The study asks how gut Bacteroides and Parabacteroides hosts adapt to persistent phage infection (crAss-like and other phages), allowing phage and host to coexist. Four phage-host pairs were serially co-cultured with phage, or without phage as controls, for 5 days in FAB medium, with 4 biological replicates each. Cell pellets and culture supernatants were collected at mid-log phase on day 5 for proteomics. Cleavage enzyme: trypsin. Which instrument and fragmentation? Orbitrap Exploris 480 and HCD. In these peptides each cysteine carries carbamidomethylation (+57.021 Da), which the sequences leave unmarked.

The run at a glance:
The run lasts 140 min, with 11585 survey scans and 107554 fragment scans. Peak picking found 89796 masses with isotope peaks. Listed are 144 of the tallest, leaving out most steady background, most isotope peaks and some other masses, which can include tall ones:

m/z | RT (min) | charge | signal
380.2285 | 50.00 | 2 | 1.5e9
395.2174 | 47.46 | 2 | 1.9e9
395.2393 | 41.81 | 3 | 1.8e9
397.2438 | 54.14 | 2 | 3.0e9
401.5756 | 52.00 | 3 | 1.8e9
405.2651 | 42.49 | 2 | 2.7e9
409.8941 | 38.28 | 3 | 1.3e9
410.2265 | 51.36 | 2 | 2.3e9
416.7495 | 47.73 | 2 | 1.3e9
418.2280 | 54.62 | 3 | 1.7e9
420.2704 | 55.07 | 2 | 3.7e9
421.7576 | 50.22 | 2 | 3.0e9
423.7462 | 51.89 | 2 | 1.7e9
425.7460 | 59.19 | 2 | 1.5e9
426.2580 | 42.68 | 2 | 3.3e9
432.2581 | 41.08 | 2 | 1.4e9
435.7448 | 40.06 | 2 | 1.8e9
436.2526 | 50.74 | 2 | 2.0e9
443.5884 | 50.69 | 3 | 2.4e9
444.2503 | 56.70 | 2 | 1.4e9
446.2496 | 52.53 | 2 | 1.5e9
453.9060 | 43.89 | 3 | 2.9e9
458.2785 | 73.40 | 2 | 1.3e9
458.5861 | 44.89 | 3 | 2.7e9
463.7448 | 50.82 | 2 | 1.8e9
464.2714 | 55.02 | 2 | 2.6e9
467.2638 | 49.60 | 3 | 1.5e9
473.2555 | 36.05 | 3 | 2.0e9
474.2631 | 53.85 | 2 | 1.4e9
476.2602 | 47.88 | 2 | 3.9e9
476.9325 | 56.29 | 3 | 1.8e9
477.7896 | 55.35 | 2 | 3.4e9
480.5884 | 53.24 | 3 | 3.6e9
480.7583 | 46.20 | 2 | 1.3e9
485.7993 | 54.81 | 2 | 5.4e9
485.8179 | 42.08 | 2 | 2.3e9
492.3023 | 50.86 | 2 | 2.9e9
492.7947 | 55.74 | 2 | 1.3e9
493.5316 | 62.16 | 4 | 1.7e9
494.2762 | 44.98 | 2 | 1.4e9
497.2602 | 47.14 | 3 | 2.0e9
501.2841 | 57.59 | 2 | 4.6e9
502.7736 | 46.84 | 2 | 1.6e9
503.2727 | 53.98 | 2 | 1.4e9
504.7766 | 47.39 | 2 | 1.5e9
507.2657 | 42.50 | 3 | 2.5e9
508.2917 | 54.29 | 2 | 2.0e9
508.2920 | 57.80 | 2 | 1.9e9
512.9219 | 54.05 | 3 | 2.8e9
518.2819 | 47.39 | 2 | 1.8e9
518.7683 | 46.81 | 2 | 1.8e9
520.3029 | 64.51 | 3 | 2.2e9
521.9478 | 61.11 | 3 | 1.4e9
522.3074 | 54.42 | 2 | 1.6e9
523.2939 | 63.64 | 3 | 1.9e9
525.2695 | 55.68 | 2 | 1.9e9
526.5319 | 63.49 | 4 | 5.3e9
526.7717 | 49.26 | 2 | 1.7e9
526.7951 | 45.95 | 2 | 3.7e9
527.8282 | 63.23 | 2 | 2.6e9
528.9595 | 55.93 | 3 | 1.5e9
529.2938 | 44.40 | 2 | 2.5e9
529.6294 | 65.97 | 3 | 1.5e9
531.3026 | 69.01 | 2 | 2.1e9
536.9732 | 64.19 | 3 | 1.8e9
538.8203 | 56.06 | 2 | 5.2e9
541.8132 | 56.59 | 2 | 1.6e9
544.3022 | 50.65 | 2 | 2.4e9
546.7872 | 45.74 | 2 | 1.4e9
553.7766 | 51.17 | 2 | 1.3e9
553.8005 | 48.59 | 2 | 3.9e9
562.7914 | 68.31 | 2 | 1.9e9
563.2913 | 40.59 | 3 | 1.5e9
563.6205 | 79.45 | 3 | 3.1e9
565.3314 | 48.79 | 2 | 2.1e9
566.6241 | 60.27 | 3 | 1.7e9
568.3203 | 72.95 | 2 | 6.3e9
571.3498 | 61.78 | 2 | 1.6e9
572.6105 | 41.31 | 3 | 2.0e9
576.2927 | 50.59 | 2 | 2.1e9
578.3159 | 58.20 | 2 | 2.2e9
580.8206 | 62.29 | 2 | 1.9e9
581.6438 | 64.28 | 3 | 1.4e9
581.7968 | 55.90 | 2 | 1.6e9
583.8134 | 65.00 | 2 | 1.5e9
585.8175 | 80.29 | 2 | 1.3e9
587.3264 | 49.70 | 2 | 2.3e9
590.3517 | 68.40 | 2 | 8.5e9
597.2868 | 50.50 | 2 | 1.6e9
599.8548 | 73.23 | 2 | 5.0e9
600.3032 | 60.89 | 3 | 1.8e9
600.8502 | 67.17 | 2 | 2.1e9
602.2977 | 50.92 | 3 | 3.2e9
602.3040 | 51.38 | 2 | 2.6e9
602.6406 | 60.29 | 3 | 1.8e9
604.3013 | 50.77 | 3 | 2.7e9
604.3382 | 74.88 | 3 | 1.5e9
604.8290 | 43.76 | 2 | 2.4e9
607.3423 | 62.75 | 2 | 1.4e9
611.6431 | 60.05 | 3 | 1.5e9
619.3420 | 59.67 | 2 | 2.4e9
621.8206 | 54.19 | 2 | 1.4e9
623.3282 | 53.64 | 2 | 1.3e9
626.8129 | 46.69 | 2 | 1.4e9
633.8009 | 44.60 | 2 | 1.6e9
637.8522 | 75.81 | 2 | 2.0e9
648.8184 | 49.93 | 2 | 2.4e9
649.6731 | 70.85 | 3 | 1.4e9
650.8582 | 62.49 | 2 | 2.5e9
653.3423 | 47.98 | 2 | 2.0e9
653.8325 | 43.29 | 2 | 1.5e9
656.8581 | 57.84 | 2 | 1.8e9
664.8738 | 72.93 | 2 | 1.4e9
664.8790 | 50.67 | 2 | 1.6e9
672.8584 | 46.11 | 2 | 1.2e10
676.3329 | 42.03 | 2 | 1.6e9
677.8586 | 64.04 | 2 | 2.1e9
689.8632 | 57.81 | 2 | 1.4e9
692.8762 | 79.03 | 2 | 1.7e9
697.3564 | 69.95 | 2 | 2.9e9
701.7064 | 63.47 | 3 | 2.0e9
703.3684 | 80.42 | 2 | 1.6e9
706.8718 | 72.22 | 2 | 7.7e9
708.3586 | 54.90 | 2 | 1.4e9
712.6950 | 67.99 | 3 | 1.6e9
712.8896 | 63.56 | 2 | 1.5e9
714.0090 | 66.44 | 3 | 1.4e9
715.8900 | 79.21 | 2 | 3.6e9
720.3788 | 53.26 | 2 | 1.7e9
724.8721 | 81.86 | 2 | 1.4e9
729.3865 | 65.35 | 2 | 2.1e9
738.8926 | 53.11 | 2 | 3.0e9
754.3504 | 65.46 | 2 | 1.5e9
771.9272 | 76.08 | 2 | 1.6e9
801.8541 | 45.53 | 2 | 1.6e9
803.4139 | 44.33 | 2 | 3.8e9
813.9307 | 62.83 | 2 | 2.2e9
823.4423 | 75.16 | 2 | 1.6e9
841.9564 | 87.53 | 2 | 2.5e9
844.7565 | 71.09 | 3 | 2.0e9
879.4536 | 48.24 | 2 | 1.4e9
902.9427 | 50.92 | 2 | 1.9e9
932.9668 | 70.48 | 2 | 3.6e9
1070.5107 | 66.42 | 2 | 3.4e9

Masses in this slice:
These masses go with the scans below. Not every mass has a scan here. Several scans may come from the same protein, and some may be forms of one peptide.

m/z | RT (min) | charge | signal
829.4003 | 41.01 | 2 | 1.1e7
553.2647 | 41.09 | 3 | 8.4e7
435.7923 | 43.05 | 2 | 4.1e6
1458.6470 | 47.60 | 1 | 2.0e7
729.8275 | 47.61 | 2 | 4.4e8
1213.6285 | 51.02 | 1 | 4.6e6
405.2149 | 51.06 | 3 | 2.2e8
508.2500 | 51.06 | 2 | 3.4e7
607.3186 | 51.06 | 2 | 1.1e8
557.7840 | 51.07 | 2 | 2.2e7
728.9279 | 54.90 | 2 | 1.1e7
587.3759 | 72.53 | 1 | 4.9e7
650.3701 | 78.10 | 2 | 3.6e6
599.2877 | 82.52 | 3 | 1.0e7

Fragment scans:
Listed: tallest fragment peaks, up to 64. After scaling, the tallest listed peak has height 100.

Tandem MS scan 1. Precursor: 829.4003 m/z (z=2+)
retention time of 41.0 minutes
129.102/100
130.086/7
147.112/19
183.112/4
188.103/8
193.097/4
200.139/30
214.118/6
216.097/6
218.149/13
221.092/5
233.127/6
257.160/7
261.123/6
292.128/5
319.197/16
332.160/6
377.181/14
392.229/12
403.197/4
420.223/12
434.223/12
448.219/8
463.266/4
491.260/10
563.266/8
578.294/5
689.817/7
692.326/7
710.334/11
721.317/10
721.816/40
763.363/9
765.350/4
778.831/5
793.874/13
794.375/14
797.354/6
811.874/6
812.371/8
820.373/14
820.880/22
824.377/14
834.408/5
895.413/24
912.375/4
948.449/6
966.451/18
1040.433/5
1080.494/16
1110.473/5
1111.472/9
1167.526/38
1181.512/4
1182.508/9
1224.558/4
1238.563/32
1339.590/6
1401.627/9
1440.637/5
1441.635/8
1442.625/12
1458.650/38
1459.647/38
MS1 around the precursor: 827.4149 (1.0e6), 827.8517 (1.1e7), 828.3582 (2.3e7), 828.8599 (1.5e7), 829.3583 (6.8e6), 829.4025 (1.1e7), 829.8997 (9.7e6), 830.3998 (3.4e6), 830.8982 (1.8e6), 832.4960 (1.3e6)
Leading candidate: AKGYASNAANFEDTAK (confidence 90%)
Assignments:
129.10: y1-H2O
1459.65: y14 isotope
1167.53: y11
1458.65: y14
1238.56: y12
200.14: b2
895.41: y8
820.88: precursor-NH3^2+
147.11: y1
966.45: y9
319.20: y3
1080.49: y10
794.38: y15^2+ isotope
824.38: y7
218.15: y2
793.87: y15^2+
434.22: y4
420.22: b4
392.23: a4
710.33: y6
721.32: y14-NH3^2+
491.26: b5
1401.63: y13
563.27: y5
1441.64: b14 isotope
130.09: y1-NH3
257.16: b3
1339.59: b13
948.45: b10
834.41: b9
578.29: b6
221.09: int GY
1440.64: b14
292.13: int GYA
183.11: b2-NH3
463.27: a5
1224.56: b12
403.20: b4-NH3
193.10: int GY-CO

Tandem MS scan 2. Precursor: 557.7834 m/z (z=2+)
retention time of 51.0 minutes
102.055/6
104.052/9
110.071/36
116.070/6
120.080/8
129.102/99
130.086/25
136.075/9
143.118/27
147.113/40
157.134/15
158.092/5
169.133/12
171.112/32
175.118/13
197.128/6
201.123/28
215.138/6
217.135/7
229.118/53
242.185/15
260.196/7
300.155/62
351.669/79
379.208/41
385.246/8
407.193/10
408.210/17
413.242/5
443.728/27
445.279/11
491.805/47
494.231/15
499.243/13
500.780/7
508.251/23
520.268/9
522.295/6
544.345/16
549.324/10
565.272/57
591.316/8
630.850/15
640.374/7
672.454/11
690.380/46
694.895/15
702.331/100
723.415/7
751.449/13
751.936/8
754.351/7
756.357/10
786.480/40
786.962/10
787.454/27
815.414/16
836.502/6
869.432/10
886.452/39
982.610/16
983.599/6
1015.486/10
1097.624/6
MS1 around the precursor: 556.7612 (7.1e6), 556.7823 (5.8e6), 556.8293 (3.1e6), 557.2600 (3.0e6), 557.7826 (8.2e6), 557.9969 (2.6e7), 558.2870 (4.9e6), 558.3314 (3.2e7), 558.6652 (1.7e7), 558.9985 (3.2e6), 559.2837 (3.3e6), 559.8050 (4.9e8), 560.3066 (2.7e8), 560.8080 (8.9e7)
Leading candidate: VEAIHADFGR (confidence 99%)
Assignments:
702.33: y6
351.67: y6^2+
300.16: b3
565.27: y5
229.12: b2
379.21: y3
886.45: y8
110.07: immonium H
201.12: a2
443.73: y8^2+
508.25: y9^2+
408.21: y7^2+
815.41: y7
494.23: y4
499.24: y9-H2O^2+
175.12: y1
1015.49: y9
869.43: y8-NH3
385.25: a4
120.08: immonium F
102.06: immonium E
413.24: b4
158.09: y1-NH3

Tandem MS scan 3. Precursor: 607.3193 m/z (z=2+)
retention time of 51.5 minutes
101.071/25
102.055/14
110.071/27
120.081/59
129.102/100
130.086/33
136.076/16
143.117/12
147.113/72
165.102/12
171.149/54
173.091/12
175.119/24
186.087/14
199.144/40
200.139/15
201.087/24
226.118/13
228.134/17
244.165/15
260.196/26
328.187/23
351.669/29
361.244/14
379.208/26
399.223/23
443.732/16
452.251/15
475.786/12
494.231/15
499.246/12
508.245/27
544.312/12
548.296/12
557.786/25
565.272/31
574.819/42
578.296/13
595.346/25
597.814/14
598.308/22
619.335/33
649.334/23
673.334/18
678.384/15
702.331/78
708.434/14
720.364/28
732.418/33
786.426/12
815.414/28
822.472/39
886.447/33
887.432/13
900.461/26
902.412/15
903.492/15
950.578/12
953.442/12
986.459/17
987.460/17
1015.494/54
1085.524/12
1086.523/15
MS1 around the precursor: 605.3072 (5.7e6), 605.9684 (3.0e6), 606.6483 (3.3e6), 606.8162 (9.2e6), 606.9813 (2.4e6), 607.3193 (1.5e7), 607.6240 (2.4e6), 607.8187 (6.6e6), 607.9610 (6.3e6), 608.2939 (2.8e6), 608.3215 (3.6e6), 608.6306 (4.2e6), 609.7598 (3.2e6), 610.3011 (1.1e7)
Against scan 2, this peptide measures about 99.07 Da heavier. The two peak together, so the shorter may have broken off the longer in the ion source. Shared peaks include that scan's y4, y5, y6, y6^2+, y7, y8, y8^2+ and y9. Moved by the same mass, divided by the ion's charge: that scan's b2 to 328.19 (b3 here), b3 to 399.22 (b4 here), y9^2+ to 557.79 (y10^2+ here).
Leading candidate: VVEAIHADFGR (confidence 99%)
Assignments:
702.33: y6
120.08: immonium F
171.15: a2
1015.49: y9
199.14: b2
886.45: y8
565.27: y5
351.67: y6^2+
815.41: y7
110.07: immonium H
379.21: y3
557.79: y10^2+
201.09: int EA
175.12: y1
399.22: b4
328.19: b3
598.31: precursor-H2O^2+
443.73: y8^2+
494.23: y4
102.06: immonium E
499.25: y9-H2O^2+
173.09: int EA-CO
Probable second peptide in the scan: M[+15.9949]DKNISFTLK (2+, m/z 606.82): y1 147.11, y2 260.20, y3 361.24, y5 595.35, y7 822.47, b8 953.44

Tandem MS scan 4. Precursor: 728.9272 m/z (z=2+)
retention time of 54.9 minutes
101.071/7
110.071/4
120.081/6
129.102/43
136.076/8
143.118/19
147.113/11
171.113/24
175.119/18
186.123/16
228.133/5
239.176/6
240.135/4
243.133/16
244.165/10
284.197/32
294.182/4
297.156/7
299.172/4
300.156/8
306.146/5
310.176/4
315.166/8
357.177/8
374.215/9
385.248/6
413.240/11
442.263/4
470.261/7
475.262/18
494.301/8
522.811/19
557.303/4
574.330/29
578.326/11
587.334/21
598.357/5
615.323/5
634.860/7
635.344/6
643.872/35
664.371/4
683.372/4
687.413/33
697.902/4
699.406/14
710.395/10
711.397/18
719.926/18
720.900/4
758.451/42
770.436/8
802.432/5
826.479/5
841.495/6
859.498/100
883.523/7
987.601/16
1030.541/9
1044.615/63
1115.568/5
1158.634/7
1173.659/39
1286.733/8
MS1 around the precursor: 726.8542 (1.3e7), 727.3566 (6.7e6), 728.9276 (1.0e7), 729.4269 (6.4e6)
Leading candidate: GLLEGKTAIVTGAAR (confidence 99%)
Assignments:
859.50: y9
1044.62: y11
758.45: y8
1173.66: y12
643.87: y13^2+
687.41: y7
284.20: b3
574.33: y6
171.11: b2
587.33: y12^2+
522.81: y11^2+
143.12: a2
719.93: precursor-H2O^2+
475.26: y5
175.12: y1
987.60: y10
186.12: int GK
243.13: int LE
699.41: b7
578.33: y12-H2O^2+
413.24: b4
374.22: y4
770.44: b8
494.30: y10^2+
300.16: int LEG
315.17: int EGK
1286.73: y13
297.16: int EGK-H2O
883.52: b9
470.26: b5
841.50: y9-H2O
598.36: b6
557.30: y6-NH3
442.26: b9^2+
Probable second peptide in the scan: AVQKDIDVAADALK (2+, m/z 728.90): y1 147.11, b3 299.17, y8 802.43, y10 1030.54, y11 1158.63

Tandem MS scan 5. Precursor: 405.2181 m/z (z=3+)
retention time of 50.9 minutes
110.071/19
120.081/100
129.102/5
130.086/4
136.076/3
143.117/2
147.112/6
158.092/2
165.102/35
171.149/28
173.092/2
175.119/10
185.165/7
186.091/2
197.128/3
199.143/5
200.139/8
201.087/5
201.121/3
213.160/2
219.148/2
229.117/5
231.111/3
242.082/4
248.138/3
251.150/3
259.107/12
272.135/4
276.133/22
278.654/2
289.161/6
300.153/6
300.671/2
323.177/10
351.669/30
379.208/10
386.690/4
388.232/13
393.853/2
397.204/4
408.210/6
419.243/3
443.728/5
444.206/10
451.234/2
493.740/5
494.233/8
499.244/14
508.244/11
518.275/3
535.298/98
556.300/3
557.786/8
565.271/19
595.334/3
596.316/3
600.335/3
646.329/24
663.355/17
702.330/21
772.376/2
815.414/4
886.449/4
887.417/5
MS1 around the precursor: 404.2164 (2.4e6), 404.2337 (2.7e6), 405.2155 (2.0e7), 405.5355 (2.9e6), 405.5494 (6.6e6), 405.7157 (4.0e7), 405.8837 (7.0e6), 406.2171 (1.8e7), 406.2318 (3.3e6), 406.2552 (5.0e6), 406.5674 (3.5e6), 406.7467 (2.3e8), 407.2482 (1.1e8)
Same neutral mass as scan 3, at another charge. The peaks in common include that scan's y4, y5, y6, y6^2+, y7, y8, y8^2+ and y10^2+.
Leading candidate: VVEAIHADFGR (confidence 90%)
Assignments:
120.08: immonium F
351.67: y6^2+
171.15: a2
702.33: y6
565.27: y5
110.07: immonium H
499.24: y9-H2O^2+
379.21: y3
175.12: y1
557.79: y10^2+
494.23: y4
408.21: y7^2+
300.15: int VEA
443.73: y8^2+
199.14: b2
201.09: int EA
229.12: int VE
815.41: y7
886.45: y8
251.15: int IH
201.12: int VE-CO
158.09: y1-NH3
173.09: int EA-CO

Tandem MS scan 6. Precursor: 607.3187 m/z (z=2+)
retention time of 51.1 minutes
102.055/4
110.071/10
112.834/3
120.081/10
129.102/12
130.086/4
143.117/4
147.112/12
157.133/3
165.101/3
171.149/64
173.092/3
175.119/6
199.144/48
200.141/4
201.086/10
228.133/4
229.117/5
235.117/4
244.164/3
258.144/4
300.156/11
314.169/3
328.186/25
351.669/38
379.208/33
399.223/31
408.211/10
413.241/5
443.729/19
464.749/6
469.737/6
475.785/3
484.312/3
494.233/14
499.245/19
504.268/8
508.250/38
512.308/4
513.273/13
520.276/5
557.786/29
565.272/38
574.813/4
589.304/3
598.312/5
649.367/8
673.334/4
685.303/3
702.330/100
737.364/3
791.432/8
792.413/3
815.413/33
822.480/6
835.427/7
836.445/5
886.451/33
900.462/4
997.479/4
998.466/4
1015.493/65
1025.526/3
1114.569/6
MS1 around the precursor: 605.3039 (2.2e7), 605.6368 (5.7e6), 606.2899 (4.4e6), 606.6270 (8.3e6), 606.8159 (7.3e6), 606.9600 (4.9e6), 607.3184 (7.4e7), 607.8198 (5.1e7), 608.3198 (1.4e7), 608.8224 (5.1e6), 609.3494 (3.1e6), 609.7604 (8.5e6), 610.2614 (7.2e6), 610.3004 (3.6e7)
The same precursor as scan 3 and at about the same time. Recurring here: that scan's y5, y6, y6^2+, y7, y8, y8^2+, y9 and y10^2+.
Leading candidate: VVEAIHADFGR (confidence 99%)
Assignments:
702.33: y6
1015.49: y9
171.15: a2
199.14: b2
508.25: y9^2+
351.67: y6^2+
565.27: y5
886.45: y8
815.41: y7
379.21: y3
399.22: b4
557.79: y10^2+
328.19: b3
443.73: y8^2+
499.25: y9-H2O^2+
494.23: y4
300.16: int VEA
408.21: y7^2+
201.09: int EA
120.08: immonium F
110.07: immonium H
649.37: b6
835.43: b8
175.12: y1
1114.57: y10
413.24: int VEAI
598.31: precursor-H2O^2+
229.12: int VE
102.06: immonium E
997.48: y9-H2O
998.47: y9-NH3
512.31: b5
685.30: y6-NH3
173.09: int EA-CO
484.31: a5
314.17: int EAI

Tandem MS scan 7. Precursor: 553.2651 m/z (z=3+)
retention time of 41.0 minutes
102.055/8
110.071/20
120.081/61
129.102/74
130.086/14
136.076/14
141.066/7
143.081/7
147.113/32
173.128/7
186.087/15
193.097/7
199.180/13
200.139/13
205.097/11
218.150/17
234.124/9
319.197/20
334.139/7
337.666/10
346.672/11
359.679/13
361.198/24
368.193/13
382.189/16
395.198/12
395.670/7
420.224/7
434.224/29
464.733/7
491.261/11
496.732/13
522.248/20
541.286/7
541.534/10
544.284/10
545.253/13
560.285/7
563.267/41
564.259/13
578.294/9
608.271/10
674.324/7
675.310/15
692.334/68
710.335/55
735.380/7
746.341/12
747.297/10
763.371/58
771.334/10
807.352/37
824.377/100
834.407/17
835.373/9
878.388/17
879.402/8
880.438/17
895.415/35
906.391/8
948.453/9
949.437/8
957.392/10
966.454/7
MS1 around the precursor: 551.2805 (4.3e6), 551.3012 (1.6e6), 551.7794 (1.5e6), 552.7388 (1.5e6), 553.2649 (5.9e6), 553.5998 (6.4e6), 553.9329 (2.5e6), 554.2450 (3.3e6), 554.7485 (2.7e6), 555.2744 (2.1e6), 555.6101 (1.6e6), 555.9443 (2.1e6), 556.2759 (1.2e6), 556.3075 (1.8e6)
The same neutral mass as scan 1, in a different charge state and at about the same time. Shared peaks include that scan's y2, y3, y4, y5, y6, y7, y8 and y9.
Leading candidate: AKGYASNAANFEDTAK (confidence 99%)
Assignments:
824.38: y7
129.10: y1-H2O
692.33: b7
120.08: b3-H2O^2+
763.37: b8
710.34: y6
563.27: y5
807.35: y7-NH3
895.42: y8
147.11: y1
434.22: y4
319.20: y3
218.15: y2
834.41: b9
878.39: y8-NH3
382.19: b8^2+
186.09: int NA
675.31: b7-NH3
136.08: immonium Y
130.09: y1-NH3
545.25: y5-H2O
200.14: b2
746.34: b8-NH3
346.67: b7^2+
491.26: b5
337.67: b7-H2O^2+
948.45: b10
578.29: b6
102.06: immonium E
560.29: b6-H2O
674.32: b7-H2O
420.22: b4
143.08: int AA
735.38: a8
966.45: y9

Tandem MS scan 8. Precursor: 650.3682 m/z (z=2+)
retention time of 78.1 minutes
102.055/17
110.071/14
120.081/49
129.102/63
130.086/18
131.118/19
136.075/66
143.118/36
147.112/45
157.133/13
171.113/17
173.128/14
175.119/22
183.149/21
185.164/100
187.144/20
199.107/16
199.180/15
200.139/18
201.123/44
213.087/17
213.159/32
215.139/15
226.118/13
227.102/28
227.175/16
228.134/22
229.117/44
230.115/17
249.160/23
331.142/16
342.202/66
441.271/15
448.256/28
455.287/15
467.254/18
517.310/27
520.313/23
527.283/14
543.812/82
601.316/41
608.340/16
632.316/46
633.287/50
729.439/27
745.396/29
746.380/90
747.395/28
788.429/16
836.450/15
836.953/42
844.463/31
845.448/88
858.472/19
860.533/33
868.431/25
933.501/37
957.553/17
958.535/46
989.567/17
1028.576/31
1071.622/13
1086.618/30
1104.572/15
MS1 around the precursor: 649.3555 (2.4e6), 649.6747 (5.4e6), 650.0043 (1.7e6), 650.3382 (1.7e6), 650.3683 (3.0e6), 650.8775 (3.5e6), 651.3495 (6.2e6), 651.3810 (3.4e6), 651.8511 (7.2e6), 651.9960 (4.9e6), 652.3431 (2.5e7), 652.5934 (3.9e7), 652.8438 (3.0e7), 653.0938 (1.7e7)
Leading candidate: IDILVNN[+0.9840]AGITR (confidence 75%); or IDILVN[+0.9840]NAGITR (confidence 20%)
These differ only in where the modification sits.
Assignments (top candidate):
746.38: y7
845.45: y8
342.20: b3
958.54: y9
229.12: b2
201.12: a2
517.31: y5
175.12: y1
455.29: b4
441.27: int DILV
836.45: b8-H2O
1071.62: y10

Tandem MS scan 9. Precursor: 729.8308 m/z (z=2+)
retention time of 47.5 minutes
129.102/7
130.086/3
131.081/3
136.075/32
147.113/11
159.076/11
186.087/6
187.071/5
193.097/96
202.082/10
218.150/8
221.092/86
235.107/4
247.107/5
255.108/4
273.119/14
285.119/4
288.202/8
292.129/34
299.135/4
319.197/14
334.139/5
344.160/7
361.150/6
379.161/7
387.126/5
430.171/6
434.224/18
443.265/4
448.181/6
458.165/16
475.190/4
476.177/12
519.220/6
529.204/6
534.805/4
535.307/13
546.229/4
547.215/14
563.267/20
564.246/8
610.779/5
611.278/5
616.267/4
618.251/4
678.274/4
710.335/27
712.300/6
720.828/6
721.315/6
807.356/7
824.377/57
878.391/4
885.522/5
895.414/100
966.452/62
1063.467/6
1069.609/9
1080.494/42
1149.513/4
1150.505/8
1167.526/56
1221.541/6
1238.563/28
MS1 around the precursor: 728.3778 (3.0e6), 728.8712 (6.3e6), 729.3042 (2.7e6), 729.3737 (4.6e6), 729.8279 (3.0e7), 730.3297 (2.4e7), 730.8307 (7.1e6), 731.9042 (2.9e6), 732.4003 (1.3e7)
Relative to scan 7, this peptide measures about 199.13 Da lighter. Recurring here: scan 7's y2, y3, y4, y5, y6, y7, y8 and y9. Shifted by that mass: that scan's b4 to 221.09 (b2 here), b5 to 292.13 (b3 here), b6 to 379.16 (b4 here).
Leading candidate: GYASNAANFEDTAK (confidence 99%)
Assignments:
895.41: y8
193.10: a2
221.09: b2
966.45: y9
824.38: y7
1167.53: y11
1080.49: y10
292.13: b3
136.08: immonium Y
1238.56: y12
710.34: y6
563.27: y5
434.22: y4
319.20: y3
273.12: int ASN
547.22: b6-NH3
476.18: b5-NH3
147.11: y1
159.08: int AS
202.08: int SN
218.15: y2
1150.51: y11-NH3
129.10: y1-H2O
379.16: b4
807.36: y7-NH3
1063.47: y10-NH3
720.83: precursor-H2O^2+
1221.54: y12-NH3
186.09: int NA
361.15: b4-H2O
721.32: precursor-NH3^2+
611.28: y12-NH3^2+
610.78: y12-H2O^2+
546.23: b6-H2O
475.19: b5-H2O
1149.51: y11-H2O
618.25: b7-NH3
235.11: int YA
255.11: int ASN-H2O
130.09: y1-NH3
131.08: int AS-CO

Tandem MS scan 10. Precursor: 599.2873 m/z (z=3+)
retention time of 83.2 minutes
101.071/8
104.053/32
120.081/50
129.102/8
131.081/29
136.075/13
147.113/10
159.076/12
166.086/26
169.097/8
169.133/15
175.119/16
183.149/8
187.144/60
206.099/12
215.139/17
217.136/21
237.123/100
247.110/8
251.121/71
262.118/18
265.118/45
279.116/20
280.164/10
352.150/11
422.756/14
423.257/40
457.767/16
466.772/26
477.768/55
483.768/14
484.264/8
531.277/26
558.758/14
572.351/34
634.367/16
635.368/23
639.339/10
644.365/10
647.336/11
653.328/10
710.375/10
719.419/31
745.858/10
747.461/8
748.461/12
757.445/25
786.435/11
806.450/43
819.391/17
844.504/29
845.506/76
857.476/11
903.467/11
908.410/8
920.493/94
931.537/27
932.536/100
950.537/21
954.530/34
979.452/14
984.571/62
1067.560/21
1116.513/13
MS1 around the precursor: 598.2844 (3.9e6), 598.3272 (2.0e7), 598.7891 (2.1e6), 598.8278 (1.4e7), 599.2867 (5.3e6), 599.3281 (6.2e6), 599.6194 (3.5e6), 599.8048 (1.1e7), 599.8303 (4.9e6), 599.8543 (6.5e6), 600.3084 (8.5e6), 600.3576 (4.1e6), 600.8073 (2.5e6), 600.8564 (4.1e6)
Leading candidate: SAFNFIHACTPIMMR (confidence 90%)
Assignments:
120.08: immonium F
104.05: immonium M
131.08: a2
819.39: y13^2+
175.12: y1
558.76: y9^2+
979.45: y8
1116.51: y9
159.08: b2
647.34: y5
745.86: b13^2+
908.41: y7
Probable second peptide in the scan: MFNSFGNILR (2+, m/z 599.80): b2 279.12, y5 572.35, y6 719.42, y7 806.45, y8 920.49, y9 1067.56

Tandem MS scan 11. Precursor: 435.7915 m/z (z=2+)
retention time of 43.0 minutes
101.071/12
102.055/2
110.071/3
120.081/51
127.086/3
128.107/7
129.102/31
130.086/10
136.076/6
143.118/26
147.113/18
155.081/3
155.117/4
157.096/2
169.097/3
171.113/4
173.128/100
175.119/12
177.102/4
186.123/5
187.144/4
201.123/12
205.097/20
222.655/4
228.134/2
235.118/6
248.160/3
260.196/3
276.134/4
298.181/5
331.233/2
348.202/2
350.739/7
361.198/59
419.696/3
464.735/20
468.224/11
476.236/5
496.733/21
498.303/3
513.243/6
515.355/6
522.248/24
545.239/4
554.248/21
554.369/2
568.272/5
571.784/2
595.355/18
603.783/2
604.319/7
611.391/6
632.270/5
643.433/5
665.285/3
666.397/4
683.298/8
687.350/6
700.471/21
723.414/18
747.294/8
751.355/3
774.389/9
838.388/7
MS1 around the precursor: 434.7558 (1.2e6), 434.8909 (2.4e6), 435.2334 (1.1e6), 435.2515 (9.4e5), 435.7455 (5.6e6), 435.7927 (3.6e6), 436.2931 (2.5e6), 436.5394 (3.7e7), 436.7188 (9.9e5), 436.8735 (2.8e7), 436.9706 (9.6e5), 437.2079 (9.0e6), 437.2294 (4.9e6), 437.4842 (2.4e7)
Leading candidate: GIGKAIALK (confidence 99%)
Assignments:
129.10: y1-H2O
143.12: a2
700.47: y7
147.11: y1
130.09: y1-NH3
350.74: y7^2+
515.36: y5
611.39: b7
171.11: b2
260.20: y2
228.13: b3
331.23: y3
Probable second peptide in the scan: FGAPHITK (2+, m/z 435.74): b2 205.10, y2 248.16, b3 276.13, y4 498.30, y5 595.36, y6 666.40, y7 723.41

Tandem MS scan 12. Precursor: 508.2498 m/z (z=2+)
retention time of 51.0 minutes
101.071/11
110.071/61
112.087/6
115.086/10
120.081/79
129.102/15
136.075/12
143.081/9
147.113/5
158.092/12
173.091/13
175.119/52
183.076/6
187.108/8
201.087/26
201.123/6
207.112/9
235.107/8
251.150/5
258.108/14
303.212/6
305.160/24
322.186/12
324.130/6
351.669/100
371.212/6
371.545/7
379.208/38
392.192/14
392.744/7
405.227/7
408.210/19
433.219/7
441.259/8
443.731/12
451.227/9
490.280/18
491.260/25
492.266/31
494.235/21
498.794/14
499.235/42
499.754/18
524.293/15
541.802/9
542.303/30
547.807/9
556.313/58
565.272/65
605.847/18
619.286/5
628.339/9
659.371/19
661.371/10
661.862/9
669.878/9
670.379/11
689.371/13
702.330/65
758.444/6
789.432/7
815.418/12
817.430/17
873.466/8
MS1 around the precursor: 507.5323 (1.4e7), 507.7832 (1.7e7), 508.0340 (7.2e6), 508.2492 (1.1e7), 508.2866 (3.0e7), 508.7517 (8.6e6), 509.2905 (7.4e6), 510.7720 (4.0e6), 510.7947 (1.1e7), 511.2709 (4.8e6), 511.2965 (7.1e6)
Relative to scan 2, the neutral mass is about 99.07 Da lighter. The two peak together, so the shorter may have broken off the longer in the ion source. Recurring here: that scan's y3, y4, y5, y6, y6^2+, y7, y7^2+ and y8^2+. Shifted by that mass: that scan's b3 to 201.09 (b2 here).
Leading candidate: EAIHADFGR (confidence 98%)
Assignments:
351.67: y6^2+
120.08: immonium F
702.33: y6
565.27: y5
110.07: immonium H
175.12: y1
379.21: y3
201.09: b2
494.24: y4
408.21: y7^2+
173.09: a2
815.42: y7
322.19: int AIH
158.09: y1-NH3
443.73: y8^2+
451.23: b4
433.22: b4-H2O
183.08: b2-H2O
324.13: int HAD
112.09: immonium R-NH3
251.15: int IH
619.29: b6-H2O

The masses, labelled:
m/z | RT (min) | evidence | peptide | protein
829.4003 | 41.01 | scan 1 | AKGYASNAANFEDTAK | fabG
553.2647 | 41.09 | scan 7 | AKGYASNAANFEDTAK | fabG
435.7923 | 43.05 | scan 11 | GIGKAIALK | fabG
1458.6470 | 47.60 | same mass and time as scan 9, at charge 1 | GYASNAANFEDTAK | fabG
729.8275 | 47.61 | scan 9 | GYASNAANFEDTAK | fabG
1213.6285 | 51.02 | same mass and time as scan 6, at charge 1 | VVEAIHADFGR | fabG
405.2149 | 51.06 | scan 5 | VVEAIHADFGR | fabG
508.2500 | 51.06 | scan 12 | EAIHADFGR | fabG
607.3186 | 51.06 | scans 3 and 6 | VVEAIHADFGR | fabG
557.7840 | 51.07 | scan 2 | VEAIHADFGR | fabG
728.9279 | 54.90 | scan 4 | GLLEGKTAIVTGAAR | fabG
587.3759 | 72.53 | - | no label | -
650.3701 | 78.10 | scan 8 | IDILVNN[+0.9840]AGITR (site uncertain) | fabG
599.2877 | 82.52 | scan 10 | SAFNFIHACTPIMMR | fabG

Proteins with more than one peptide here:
- Scans 1, 2, 3, 4, 5, 6, 7, 8, 9, 10, 11 and 12: 9 peptides of 3-oxoacyl-[acyl-carrier-protein] reductase (fabG, A0A3E4KPD0, Bacteroides intestinalis). These scans cover residues 2-25, 58-96 and 118-132 of its 248 residues.